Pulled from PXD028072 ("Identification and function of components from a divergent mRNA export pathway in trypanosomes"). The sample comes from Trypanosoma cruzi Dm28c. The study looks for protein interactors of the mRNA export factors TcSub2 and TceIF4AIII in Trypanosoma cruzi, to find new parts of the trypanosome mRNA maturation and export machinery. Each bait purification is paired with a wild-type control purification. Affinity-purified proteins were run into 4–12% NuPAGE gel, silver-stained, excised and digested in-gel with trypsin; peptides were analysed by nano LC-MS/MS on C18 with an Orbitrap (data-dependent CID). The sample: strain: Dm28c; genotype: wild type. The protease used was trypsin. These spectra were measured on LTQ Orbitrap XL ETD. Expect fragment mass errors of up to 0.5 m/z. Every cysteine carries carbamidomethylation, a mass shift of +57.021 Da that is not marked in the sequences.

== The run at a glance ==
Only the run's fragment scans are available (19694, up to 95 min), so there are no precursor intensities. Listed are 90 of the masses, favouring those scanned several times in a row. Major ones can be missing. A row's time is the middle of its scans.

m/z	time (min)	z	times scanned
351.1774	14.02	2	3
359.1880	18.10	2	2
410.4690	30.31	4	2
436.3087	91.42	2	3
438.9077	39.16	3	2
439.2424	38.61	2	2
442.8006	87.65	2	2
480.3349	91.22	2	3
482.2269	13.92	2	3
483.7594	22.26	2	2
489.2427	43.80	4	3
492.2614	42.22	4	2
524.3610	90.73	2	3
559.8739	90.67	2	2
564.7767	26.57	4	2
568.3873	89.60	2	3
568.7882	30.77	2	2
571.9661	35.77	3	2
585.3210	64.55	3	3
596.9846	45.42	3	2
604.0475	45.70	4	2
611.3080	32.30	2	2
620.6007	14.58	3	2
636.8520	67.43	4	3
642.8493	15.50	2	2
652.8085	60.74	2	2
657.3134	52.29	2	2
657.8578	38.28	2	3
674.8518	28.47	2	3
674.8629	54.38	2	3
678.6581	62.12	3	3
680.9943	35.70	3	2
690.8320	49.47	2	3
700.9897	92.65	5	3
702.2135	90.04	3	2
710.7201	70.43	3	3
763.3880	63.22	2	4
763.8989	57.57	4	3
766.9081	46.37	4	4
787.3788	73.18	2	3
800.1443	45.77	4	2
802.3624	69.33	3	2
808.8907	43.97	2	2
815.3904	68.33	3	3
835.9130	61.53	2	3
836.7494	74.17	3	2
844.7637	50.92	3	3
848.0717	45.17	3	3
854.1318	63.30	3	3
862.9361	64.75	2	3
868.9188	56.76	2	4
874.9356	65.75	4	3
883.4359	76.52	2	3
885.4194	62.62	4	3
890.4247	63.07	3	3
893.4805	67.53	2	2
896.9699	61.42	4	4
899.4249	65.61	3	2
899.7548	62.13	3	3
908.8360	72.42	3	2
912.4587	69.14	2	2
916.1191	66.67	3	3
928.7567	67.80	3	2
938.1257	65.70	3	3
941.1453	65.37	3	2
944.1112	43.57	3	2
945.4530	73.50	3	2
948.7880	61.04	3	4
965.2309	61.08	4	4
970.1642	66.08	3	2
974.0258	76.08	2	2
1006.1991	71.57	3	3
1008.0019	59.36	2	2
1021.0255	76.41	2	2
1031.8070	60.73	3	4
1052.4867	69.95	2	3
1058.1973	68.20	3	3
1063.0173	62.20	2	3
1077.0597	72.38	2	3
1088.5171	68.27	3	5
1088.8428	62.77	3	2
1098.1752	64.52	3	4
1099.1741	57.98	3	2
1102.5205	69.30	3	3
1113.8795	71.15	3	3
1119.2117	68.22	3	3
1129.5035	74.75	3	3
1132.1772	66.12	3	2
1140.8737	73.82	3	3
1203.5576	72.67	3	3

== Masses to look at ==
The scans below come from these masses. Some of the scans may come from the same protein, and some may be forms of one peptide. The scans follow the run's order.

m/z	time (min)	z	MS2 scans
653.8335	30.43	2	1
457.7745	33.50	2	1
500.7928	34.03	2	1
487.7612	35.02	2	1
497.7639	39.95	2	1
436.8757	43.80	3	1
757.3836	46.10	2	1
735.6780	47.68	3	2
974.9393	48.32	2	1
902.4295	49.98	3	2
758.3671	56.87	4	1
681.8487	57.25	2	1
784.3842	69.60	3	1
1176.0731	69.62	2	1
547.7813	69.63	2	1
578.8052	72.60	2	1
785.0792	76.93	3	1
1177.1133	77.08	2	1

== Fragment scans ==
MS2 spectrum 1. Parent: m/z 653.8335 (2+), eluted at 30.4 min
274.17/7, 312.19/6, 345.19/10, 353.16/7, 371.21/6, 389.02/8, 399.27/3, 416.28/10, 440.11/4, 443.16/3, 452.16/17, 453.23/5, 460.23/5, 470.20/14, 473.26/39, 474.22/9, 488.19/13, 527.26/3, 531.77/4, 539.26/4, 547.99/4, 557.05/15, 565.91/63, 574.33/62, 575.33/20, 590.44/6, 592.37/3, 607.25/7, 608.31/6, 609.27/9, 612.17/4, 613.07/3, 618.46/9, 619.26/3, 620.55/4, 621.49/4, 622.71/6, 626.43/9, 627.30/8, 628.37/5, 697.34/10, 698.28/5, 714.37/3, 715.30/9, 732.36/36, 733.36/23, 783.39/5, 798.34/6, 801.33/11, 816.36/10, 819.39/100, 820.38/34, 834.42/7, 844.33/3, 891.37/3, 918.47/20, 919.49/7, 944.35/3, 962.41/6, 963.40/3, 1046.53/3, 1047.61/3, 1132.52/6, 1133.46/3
Labelled peaks: 274.17 = y2+, 345.19 = y3+, 416.28 = y4+, 473.26 = y5+, 574.33 = y6+, 732.36 = y8+, 819.39 = y9+, 918.47 = y10+, 1047.61 = y11+, 618.46 = y13++, 389.02 = b4+, 488.19 = b5+, 733.36 = b8+, 834.42 = b9+, 891.37 = b10+, 962.41 = b11+, 1132.52 = b13+, 399.27 = y4-NH3+, 714.37 = y8-H2O+, 801.33 = y9-H2O+, 565.91 = y12-H2O++, 609.27 = y13-H2O++, 371.21 = b4-H2O+, 470.20 = b5-H2O+, 816.36 = b9-H2O+, 944.35 = b11-H2O+, 460.23 = a5+, 715.30 = b8-H2O+ or y8-NH3+, 474.22 = y5+ isotope, 820.38 = y9+ isotope, 919.49 = y10+ isotope, 963.40 = b11+ isotope, 1133.46 = b13+ isotope
Peptide: ASTEVSSATGAAVR
Confidence in the match: high
Protein: GRAM domain-containing protein (TCDM_07814, V5D9R6)

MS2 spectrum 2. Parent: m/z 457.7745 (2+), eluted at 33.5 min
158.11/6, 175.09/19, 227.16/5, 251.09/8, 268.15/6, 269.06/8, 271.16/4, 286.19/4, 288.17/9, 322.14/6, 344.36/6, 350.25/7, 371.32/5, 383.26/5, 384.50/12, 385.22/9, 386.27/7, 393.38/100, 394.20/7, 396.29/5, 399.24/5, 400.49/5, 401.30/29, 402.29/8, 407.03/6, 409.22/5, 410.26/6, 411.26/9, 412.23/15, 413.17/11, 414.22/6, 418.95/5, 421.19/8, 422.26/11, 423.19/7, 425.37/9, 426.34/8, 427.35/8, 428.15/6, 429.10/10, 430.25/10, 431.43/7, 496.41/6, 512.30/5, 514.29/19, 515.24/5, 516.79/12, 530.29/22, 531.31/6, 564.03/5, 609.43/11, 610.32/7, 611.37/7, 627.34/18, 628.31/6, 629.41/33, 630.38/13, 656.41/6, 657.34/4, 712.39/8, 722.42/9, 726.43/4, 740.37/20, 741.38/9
Labelled peaks: 175.09 = y1+, 288.17 = y2+, 401.30 = y3+, 530.29 = y4+, 629.41 = y5+, 393.38 = y6++, 286.19 = b2+, 385.22 = b3+, 514.29 = b4+, 627.34 = b5+, 740.37 = b6+, 158.11 = y1-NH3+, 271.16 = y2-NH3+, 383.26 = y3-H2O+, 512.30 = y4-H2O+, 611.37 = y5-H2O+, 268.15 = b2-H2O+, 269.06 = b2-NH3+, 609.43 = b5-H2O+, 722.42 = b6-H2O+, 712.39 = a6+, 402.29 = y3+ isotope, 515.24 = b4+ isotope, 531.31 = y4+ isotope, 628.31 = b5+ isotope, 630.38 = y5+ isotope, 741.38 = b6+ isotope
Peptide: ERVELLR
Confidence in the match: fairly high

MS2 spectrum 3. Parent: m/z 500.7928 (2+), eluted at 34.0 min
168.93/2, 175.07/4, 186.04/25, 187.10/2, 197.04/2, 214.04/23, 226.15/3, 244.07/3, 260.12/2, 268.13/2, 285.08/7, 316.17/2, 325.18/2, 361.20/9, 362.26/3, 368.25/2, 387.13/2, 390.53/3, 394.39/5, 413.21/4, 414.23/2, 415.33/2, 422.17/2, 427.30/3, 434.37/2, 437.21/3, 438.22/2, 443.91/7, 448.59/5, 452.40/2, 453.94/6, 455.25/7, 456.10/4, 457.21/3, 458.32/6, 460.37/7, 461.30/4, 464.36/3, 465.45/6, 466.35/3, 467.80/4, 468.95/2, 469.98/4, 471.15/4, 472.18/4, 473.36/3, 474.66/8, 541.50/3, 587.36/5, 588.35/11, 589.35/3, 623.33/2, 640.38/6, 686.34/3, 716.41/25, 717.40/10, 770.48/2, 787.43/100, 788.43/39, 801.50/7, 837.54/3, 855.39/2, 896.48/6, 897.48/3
Labelled peaks: 260.12 = y2+, 361.20 = y3+, 460.37 = y4+, 588.35 = y5+, 716.41 = y6+, 787.43 = y7+, 214.04 = b2+, 285.08 = b3+, 413.21 = b4+, 640.38 = b6+, 770.48 = y7-NH3+, 197.04 = b2-NH3+, 268.13 = b3-NH3+, 623.33 = b6-NH3+, 186.04 = a2+, 362.26 = y3+ isotope, 589.35 = y5+ isotope, 717.40 = y6+ isotope, 788.43 = y7+ isotope
Peptide: NVAQQVTLK
Confidence in the match: high
Protein: GRAM domain-containing protein (TCDM_07814, V5D9R6)

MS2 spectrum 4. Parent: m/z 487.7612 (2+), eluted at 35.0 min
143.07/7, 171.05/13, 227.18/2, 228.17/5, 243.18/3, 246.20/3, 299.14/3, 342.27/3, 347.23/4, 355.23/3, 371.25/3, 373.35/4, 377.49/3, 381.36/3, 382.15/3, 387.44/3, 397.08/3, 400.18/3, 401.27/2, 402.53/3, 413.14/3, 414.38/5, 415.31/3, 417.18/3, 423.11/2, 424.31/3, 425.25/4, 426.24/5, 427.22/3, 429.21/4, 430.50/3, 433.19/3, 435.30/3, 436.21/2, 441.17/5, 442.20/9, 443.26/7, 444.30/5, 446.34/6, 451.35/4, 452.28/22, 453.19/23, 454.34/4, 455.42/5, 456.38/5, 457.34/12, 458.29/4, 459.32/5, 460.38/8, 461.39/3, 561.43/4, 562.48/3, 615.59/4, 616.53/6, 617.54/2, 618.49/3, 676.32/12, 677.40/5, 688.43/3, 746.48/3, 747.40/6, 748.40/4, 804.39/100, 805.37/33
Labelled peaks: 347.23 = y3+, 446.34 = y4+, 561.43 = y5+, 676.32 = y6+, 747.40 = y7+, 804.39 = y8+, 452.28 = y9++, 171.05 = b2+, 228.17 = b3+, 299.14 = b4+, 243.18 = y2-NH3+, 143.07 = a2+, 677.40 = y6+ isotope, 805.37 = y8+ isotope
Peptide: AVGADDVSIK
Confidence in the match: high
Protein: Putative NADP-dependent alcohol hydrogenase (C4B63_145g18, A0A2V2UNT1)

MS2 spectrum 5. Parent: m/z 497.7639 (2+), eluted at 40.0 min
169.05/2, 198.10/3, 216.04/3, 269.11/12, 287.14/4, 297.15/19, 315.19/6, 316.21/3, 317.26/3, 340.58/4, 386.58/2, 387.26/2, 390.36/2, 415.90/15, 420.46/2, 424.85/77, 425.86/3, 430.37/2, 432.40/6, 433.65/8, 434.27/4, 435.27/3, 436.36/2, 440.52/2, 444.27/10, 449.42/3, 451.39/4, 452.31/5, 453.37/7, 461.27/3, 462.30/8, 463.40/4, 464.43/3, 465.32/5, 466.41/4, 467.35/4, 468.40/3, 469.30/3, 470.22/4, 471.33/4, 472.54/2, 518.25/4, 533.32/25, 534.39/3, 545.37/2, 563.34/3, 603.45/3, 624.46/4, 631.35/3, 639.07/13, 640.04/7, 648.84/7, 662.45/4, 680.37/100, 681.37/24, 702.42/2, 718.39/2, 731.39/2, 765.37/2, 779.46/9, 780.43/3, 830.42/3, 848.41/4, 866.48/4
Labelled peaks: 317.26 = y3+, 432.40 = y4+, 533.32 = y5+, 680.37 = y6+, 779.46 = y7+, 866.48 = y8+, 433.65 = y8++, 216.04 = b3+, 315.19 = b4+, 462.30 = b5+, 563.34 = b6+, 848.41 = b9+, 662.45 = y6-H2O+, 424.85 = y8-H2O++, 198.10 = b3-H2O+, 297.15 = b4-H2O+, 444.27 = b5-H2O+, 545.37 = b6-H2O+, 731.39 = b8-H2O+, 830.42 = b9-H2O+, 287.14 = a4+, 534.39 = y5+ isotope, 681.37 = y6+ isotope, 780.43 = y7+ isotope
Peptide: AGSVFTDAVK
Confidence in the match: high
Protein: GRAM domain-containing protein (TCDM_07814, V5D9R6)

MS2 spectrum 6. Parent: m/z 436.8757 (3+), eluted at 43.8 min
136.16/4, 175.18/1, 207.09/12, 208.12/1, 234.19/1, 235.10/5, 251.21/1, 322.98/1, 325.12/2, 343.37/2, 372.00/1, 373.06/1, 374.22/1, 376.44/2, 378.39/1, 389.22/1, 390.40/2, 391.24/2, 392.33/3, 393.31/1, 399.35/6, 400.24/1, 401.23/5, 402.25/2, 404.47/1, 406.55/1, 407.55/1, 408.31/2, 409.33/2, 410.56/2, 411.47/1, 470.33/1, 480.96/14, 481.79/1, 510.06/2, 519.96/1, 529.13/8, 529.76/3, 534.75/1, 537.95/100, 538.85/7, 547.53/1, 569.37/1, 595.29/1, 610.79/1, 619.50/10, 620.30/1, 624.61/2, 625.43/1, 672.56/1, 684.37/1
Labelled peaks: 399.35 = y6++, 480.96 = y7++, 537.95 = y8++, 619.50 = y9++, 235.10 = b2+, 207.09 = a2+, 136.16 = Imm-Y
Peptide: AYNYLDHAWR
Confidence in the match: high
Protein: GRAM domain-containing protein (TCDM_07814, V5D9R6)

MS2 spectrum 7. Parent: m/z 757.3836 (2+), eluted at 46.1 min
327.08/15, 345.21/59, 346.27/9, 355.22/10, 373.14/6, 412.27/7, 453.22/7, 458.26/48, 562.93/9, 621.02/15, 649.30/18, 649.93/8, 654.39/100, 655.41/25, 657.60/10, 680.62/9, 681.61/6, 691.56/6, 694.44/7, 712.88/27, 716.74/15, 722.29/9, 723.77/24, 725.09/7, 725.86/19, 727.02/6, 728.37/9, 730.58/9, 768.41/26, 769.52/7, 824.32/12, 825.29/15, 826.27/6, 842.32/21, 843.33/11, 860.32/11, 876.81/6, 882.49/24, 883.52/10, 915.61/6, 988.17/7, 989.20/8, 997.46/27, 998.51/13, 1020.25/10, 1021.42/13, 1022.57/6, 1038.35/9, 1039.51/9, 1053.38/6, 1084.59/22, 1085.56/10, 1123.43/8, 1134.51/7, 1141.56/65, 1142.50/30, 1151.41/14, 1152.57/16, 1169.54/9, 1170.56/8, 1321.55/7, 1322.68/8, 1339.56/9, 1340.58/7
Labelled peaks: 345.21 = y3+, 458.26 = y4+, 654.39 = y6+, 768.41 = y7+, 882.49 = y8+, 997.46 = y9+, 1084.59 = y10+, 1141.56 = y11+, 621.02 = y12++, 649.30 = y13++, 373.14 = b4+, 860.32 = b9+, 1169.54 = b12+, 1339.56 = b14+, 327.08 = y3-H2O+, 355.22 = b4-H2O+, 412.27 = b5-H2O+, 842.32 = b9-H2O+, 1038.35 = b11-H2O+, 1151.41 = b12-H2O+, 1152.57 = b12-NH3+, 1321.55 = b14-H2O+, 1322.68 = b14-NH3+, 655.41 = y6+ isotope, 769.52 = y7+ isotope, 843.33 = b9-H2O+ isotope, 883.52 = y8+ isotope, 998.51 = y9+ isotope, 1085.56 = y10+ isotope, 1142.50 = y11+ isotope, 1170.56 = b12+ isotope, 1340.58 = b14+ isotope
Peptide: ESGVGSDNNPVLGIR
Confidence in the match: high
Protein: GRAM domain-containing protein (TCDM_07814, V5D9R6)

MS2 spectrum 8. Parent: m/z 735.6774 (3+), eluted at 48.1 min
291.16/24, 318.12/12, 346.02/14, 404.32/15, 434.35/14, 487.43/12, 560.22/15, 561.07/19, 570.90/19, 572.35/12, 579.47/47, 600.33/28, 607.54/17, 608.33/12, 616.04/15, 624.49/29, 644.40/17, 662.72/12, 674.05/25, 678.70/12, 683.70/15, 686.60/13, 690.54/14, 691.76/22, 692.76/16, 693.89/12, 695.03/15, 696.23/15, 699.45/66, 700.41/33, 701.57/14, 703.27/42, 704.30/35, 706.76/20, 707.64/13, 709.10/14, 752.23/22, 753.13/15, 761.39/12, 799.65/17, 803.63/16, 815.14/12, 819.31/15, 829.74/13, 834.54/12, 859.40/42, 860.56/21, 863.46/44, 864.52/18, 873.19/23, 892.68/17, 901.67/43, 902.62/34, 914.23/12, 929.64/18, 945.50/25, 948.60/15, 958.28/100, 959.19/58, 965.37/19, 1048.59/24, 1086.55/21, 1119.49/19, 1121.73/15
Labelled peaks: nothing assigned
Peptide: not identified

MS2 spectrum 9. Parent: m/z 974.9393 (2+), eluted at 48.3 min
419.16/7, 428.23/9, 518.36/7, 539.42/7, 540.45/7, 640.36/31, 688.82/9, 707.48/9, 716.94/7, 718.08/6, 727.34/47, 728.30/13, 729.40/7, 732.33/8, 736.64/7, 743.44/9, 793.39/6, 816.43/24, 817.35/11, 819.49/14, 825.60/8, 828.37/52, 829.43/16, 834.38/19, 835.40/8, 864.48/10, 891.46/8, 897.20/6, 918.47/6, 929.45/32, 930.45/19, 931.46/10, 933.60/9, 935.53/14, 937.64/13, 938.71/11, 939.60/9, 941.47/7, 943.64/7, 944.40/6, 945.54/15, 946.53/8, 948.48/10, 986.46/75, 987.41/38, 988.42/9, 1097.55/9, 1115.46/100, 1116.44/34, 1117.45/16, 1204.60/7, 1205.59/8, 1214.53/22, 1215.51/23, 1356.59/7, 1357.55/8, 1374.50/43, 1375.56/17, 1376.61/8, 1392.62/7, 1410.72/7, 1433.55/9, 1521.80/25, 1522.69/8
Labelled peaks: 539.42 = y4+, 640.36 = y5+, 727.34 = y6+, 828.37 = y7+, 929.45 = y8+, 986.46 = y9+, 1115.46 = y10+, 1214.53 = y11+, 1374.50 = y12+, 1521.80 = y13+, 825.60 = y14++, 428.23 = b4+, 834.38 = b7+, 1410.72 = b13+, 1097.55 = y10-H2O+, 1356.59 = y12-H2O+, 1357.55 = y12-NH3+, 1204.60 = b11-H2O+, 1205.59 = b11-NH3+, 1392.62 = b13-H2O+, 816.43 = b7-H2O+ or y14-H2O++, 728.30 = y6+ isotope, 829.43 = y7+ isotope, 835.40 = b7+ isotope, 930.45 = y8+ isotope, 987.41 = y9+ isotope, 1116.44 = y10+ isotope, 1375.56 = y12+ isotope, 1522.69 = y13+ isotope
Peptide: GLEQFCVEGTTSTYNSR
Confidence in the match: high
Protein: Putative NADP-dependent alcohol hydrogenase (C4B63_145g18, A0A2V2UNT1)

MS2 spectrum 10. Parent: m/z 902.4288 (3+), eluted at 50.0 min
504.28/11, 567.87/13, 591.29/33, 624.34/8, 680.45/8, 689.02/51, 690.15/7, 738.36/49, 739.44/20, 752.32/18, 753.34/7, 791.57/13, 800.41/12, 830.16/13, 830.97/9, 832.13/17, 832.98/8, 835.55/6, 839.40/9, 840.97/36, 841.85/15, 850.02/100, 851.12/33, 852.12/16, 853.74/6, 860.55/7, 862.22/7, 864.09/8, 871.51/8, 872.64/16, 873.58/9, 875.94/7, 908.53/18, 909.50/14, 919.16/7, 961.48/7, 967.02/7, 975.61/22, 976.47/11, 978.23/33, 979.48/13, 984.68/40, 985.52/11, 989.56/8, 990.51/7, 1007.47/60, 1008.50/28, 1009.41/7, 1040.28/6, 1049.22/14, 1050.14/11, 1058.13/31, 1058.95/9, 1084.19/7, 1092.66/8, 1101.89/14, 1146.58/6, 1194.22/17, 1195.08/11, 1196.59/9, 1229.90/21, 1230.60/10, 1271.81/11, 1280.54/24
Labelled peaks: 504.28 = y5+, 591.29 = y6+, 738.36 = y7+, 908.53 = y9+, 1007.47 = y10+, 862.22 = y17++, 624.34 = b6+, 752.32 = b8+, 839.40 = b9+, 1196.59 = b13+, 800.41 = b17++, 850.02 = b18++, 984.68 = b21++, 1058.13 = b22++, 1194.22 = b25++, 1280.54 = b27++, 989.56 = y10-H2O+, 689.02 = y14-H2O++, 840.97 = b18-H2O++, 975.61 = b21-H2O++, 1092.66 = b23-H2O++, 739.44 = y7+ isotope, 753.34 = b8+ isotope, 1008.50 = y10+ isotope
Peptide: HAENTAGASGSNVDSSNVVGLFSNAATK
Confidence in the match: high
Protein: GRAM domain-containing protein (TCDM_07814, V5D9R6)

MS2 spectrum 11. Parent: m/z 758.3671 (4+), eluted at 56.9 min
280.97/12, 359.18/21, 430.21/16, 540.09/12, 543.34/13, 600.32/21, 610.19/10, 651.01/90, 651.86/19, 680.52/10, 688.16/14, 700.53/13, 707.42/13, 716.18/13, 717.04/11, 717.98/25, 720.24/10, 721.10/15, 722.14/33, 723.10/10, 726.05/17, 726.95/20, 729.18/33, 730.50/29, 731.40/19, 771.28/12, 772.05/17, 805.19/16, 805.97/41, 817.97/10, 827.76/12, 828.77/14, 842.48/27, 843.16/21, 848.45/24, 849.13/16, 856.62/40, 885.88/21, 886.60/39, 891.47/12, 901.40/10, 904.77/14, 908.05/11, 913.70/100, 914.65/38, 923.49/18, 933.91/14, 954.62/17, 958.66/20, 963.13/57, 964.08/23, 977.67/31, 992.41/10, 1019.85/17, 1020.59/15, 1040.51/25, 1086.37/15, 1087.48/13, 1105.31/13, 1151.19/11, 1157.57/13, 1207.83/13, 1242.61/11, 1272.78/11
Labelled peaks: 600.32 = y5+, 1086.37 = y9+, 722.14 = y12++, 771.28 = y13++, 856.62 = y15++, 913.70 = y16++, 963.13 = y17++, 1019.85 = y18++, 1207.83 = y21++, 886.60 = y23+++, 958.66 = y25+++, 977.67 = y26+++, 992.41 = b9+, 1105.31 = b10+, 688.16 = b13++
Peptide: VGGCLEDTCLVNGIVLDKDFSHPQMPK selected as M+1
Confidence in the match: fairly high
Protein: T-complex protein 1 subunit epsilon (TCDM_04420, V5DHJ5)

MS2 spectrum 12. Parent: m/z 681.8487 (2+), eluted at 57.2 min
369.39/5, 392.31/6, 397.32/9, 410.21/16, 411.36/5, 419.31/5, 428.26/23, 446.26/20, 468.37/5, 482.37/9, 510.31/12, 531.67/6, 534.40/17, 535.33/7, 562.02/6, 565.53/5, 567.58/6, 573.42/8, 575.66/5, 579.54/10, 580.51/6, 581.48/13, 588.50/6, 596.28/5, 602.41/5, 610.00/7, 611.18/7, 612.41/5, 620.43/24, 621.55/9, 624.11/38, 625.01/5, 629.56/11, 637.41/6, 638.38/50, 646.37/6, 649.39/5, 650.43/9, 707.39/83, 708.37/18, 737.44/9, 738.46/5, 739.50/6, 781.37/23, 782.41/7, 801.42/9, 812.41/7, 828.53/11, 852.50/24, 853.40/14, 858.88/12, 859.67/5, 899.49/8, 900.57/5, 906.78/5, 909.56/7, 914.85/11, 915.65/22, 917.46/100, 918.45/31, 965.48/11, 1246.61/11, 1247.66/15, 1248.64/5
Labelled peaks: 707.39 = y7+, 917.46 = y9+, 446.26 = b5+, 909.56 = b10+, 899.49 = y9-H2O+, 428.26 = b5-H2O+, 638.38 = b7-H2O+, 708.37 = y7+ isotope, 918.45 = y9+ isotope
Peptide: ASTSVPLPGVNYAS
Confidence in the match: fairly high
Protein: GRAM domain-containing protein (TCDM_07814, V5D9R6)

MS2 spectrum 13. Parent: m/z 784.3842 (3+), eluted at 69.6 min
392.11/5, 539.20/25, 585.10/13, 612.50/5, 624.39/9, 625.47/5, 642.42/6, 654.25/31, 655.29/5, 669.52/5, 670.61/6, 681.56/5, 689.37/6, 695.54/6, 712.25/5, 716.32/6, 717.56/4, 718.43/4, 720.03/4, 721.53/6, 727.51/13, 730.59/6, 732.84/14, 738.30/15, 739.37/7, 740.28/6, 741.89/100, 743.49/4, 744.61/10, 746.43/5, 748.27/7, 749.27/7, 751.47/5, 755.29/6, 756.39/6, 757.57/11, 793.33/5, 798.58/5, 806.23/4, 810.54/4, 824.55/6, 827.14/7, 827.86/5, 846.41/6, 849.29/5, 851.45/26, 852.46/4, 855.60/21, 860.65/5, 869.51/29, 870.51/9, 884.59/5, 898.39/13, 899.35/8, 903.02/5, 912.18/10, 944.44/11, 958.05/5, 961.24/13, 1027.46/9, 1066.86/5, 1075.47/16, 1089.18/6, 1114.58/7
Labelled peaks: 392.11 = y3+, 539.20 = y4+, 654.25 = y5+, 898.39 = y7+, 1027.46 = y8+, 741.89 = y12++, 855.60 = y15++, 912.18 = y16++, 642.42 = b7+, 756.39 = b9+, 869.51 = b10+, 727.51 = b15++, 732.84 = y12-H2O++, 624.39 = b7-H2O+, 851.45 = b10-H2O+, 625.47 = b7-H2O+ isotope, 655.29 = y5+ isotope, 852.46 = b10-H2O+ isotope, 870.51 = b10+ isotope, 899.35 = y7+ isotope
Peptide: SIGASLIGGIPETQEMLDFCGR
Confidence in the match: fairly high
Protein: Putative NADP-dependent alcohol hydrogenase (C4B63_145g18, A0A2V2UNT1)

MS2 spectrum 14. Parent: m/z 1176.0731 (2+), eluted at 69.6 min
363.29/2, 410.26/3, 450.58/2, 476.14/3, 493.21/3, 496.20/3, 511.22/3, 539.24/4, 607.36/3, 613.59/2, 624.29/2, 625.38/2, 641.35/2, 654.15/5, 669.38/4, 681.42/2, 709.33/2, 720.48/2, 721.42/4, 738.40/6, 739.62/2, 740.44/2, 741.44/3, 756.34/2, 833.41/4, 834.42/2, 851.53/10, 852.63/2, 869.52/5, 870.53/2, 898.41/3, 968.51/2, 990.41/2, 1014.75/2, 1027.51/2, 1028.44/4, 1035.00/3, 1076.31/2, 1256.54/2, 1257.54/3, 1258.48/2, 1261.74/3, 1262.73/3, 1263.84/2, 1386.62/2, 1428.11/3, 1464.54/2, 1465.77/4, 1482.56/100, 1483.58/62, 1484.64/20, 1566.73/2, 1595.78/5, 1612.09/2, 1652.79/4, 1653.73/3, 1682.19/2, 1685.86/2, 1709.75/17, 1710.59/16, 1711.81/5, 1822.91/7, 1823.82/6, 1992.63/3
Same neutral mass as scan 13, in a different charge state and at about the same time. The peaks in common include that scan's b10+, y4+, y5+, y7+ and y8+.
Labelled peaks: 539.24 = y4+, 654.15 = y5+, 898.41 = y7+, 1027.51 = y8+, 1256.54 = y10+, 1482.56 = y12+, 1595.78 = y13+, 1652.79 = y14+, 1709.75 = y15+, 1822.91 = y16+, 869.52 = b10+, 511.22 = b6-H2O+, 624.29 = b7-H2O+, 681.42 = b8-H2O+, 738.40 = b9-H2O+, 851.53 = b10-H2O+, 1566.73 = b16-H2O+, 852.63 = b10-H2O+ isotope, 870.53 = b10+ isotope, 1483.58 = y12+ isotope, 1653.73 = y14+ isotope, 1710.59 = y15+ isotope, 1823.82 = y16+ isotope
Peptide: SIGASLIGGIPETQEMLDFCGR
Confidence in the match: high
Protein: Putative NADP-dependent alcohol hydrogenase (C4B63_145g18, A0A2V2UNT1)

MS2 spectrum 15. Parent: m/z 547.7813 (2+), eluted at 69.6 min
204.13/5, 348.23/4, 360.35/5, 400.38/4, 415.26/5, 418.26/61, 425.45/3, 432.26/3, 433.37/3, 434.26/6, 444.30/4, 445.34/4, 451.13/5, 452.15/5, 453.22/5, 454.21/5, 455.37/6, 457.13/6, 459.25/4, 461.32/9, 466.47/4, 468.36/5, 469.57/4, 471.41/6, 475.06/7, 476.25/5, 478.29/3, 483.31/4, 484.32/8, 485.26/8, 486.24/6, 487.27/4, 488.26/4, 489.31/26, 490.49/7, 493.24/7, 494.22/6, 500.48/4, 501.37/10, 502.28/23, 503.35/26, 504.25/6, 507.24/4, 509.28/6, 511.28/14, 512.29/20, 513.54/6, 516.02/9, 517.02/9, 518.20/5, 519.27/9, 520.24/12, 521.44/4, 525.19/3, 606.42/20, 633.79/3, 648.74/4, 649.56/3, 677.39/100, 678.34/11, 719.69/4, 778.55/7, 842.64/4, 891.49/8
Labelled peaks: 204.13 = y2+, 418.26 = y4+, 489.31 = y5+, 360.35 = b3+, 606.42 = b5+, 677.39 = b6+, 778.55 = b7+, 891.49 = b8+, 490.49 = y5+ isotope, 678.34 = b6+ isotope
Peptide: FVIDMATLGQ
Confidence in the match: high
Protein: Putative NADP-dependent alcohol hydrogenase (C4B63_145g18, A0A2V2UNT1)

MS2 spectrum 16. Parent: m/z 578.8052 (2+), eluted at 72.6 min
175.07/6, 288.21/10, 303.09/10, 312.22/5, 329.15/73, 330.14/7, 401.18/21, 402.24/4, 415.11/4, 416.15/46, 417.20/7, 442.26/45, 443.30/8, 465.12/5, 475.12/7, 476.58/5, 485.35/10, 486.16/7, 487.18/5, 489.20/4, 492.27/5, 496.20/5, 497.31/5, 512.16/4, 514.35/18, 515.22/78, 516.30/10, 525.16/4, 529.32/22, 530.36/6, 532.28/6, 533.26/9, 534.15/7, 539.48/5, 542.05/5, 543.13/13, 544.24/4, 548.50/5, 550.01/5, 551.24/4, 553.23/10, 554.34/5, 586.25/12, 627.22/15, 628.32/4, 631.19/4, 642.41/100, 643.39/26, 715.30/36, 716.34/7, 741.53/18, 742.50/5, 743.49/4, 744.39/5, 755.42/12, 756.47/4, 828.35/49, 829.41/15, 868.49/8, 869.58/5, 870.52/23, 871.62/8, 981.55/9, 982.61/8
Labelled peaks: 175.07 = y1+, 329.15 = y3+, 442.26 = y4+, 642.41 = y6+, 741.53 = y7+, 492.27 = y9++, 303.09 = b2+, 416.15 = b3+, 515.22 = b4+, 586.25 = b5+, 715.30 = b6+, 828.35 = b7+, 312.22 = y3-NH3+, 553.23 = y5-H2O+, 497.31 = b4-H2O+, 417.20 = b3+ isotope, 443.30 = y4+ isotope, 516.30 = b4+ isotope, 643.39 = y6+ isotope, 716.34 = b6+ isotope, 742.50 = y7+ isotope, 829.41 = b7+ isotope
Peptide: [+42.0106]-MELVAELPGR
Confidence in the match: high
Protein: Uncharacterized protein (TCDM_13772, V5B4N0)

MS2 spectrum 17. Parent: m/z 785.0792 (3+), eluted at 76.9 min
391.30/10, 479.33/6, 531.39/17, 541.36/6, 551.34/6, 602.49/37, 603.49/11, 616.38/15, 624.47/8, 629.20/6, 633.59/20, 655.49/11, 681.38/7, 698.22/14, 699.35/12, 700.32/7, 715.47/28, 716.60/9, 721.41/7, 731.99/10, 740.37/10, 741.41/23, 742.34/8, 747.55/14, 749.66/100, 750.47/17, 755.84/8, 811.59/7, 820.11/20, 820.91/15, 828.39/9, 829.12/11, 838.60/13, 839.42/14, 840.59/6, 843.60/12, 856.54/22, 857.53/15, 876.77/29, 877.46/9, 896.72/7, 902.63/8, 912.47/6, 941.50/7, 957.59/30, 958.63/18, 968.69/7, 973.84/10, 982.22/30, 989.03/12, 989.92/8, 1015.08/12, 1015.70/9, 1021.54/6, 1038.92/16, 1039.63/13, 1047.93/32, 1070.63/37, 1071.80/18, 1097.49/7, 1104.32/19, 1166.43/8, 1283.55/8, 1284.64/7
Labelled peaks: 531.39 = y5+, 602.49 = y6+, 715.47 = y7+, 843.60 = y8+, 957.59 = y9+, 479.33 = y9++, 1070.63 = y10+, 749.66 = y15++, 982.22 = y19++, 391.30 = b3+, 551.34 = b4+, 698.22 = b5+, 1097.49 = b10+, 1283.55 = b12+, 755.84 = b14++, 876.77 = b16++, 1047.93 = b20++, 1104.32 = b21++, 681.38 = b5-NH3+, 839.42 = b7-NH3+, 1166.43 = b11-H2O+, 989.03 = b19-H2O++, 828.39 = y17++ or a7+, 1038.92 = y20++ or b20-H2O++, 603.49 = y6+ isotope, 716.60 = y7+ isotope, 840.59 = b7-NH3+ isotope, 958.63 = y9+ isotope, 1071.80 = y10+ isotope, 1284.64 = b12+ isotope
Peptide: NYLCFSAPGSSVINQLATAVLK
Confidence in the match: high
Protein: GRAM domain-containing protein (TCDM_07814, V5D9R6)

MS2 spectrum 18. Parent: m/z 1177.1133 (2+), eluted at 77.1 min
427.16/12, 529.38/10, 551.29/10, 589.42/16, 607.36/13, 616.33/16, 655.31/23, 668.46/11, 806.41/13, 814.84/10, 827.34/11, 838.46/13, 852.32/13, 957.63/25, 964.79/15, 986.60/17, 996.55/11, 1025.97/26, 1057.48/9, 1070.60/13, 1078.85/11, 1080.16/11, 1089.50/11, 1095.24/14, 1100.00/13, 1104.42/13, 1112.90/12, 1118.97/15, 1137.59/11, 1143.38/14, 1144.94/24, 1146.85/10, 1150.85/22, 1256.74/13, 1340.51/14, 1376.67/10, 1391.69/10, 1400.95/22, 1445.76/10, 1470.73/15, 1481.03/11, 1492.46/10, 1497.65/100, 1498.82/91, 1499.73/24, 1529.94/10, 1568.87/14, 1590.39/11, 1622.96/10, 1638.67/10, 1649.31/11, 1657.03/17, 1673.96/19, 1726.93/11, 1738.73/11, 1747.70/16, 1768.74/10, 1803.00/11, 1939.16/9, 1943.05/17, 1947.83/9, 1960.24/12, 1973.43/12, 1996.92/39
Same neutral mass as scan 17, in a different charge state and at about the same time. Shared peaks include scan 17's b4+, y9+ and y10+.
Labelled peaks: 957.63 = y9+, 1070.60 = y10+, 1256.74 = y12+, 1400.95 = y14+, 1497.65 = y15+, 1568.87 = y16+, 1803.00 = y18+, 551.29 = b4+, 1638.67 = b15+, 838.46 = b7-H2O+, 1498.82 = y15+ isotope
Peptide: NYLCFSAPGSSVINQLATAVLK
Confidence in the match: fairly high
Protein: GRAM domain-containing protein (TCDM_07814, V5D9R6)

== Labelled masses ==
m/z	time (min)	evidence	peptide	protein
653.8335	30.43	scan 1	ASTEVSSATGAAVR	GRAM domain-containing protein (V5D9R6)
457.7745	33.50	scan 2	ERVELLR	-
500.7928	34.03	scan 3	NVAQQVTLK	GRAM domain-containing protein (V5D9R6)
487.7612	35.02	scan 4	AVGADDVSIK	Putative NADP-dependent alcohol hydrogenase (A0A2V2UNT1)
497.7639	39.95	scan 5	AGSVFTDAVK	GRAM domain-containing protein (V5D9R6)
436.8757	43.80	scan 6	AYNYLDHAWR	GRAM domain-containing protein (V5D9R6)
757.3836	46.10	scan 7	ESGVGSDNNPVLGIR	GRAM domain-containing protein (V5D9R6)
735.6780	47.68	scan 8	unknown	-
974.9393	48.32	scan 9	GLEQFCVEGTTSTYNSR	Putative NADP-dependent alcohol hydrogenase (A0A2V2UNT1)
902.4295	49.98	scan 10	HAENTAGASGSNVDSSNVVGLFSNAATK	GRAM domain-containing protein (V5D9R6)
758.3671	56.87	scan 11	VGGCLEDTCLVNGIVLDKDFSHPQMPK selected as M+1	T-complex protein 1 subunit epsilon (V5DHJ5)
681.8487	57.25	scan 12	ASTSVPLPGVNYAS	GRAM domain-containing protein (V5D9R6)
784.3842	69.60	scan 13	SIGASLIGGIPETQEMLDFCGR	Putative NADP-dependent alcohol hydrogenase (A0A2V2UNT1)
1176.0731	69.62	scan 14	SIGASLIGGIPETQEMLDFCGR	Putative NADP-dependent alcohol hydrogenase (A0A2V2UNT1)
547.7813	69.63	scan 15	FVIDMATLGQ	Putative NADP-dependent alcohol hydrogenase (A0A2V2UNT1)
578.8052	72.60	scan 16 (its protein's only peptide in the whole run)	[+42.0106]-MELVAELPGR	Uncharacterized protein (V5B4N0) (rests on one peptide)
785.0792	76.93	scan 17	NYLCFSAPGSSVINQLATAVLK	GRAM domain-containing protein (V5D9R6)
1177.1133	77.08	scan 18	NYLCFSAPGSSVINQLATAVLK	GRAM domain-containing protein (V5D9R6)

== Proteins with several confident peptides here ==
- Scans 1, 3, 5, 6, 7, 10, 12, 17 and 18: 8 peptides of GRAM domain-containing protein (TCDM_07814, V5D9R6). These scans cover residues 60-87, 90-98, 102-115, 164-200, 262-271 and 278-301 of its 301 residues.
- Scans 4, 9, 13, 14 and 15: 4 peptides of Putative NADP-dependent alcohol hydrogenase (C4B63_145g18, A0A2V2UNT1). These scans cover residues 26-35, 104-120, 290-311 and 342-351 of its 351 residues.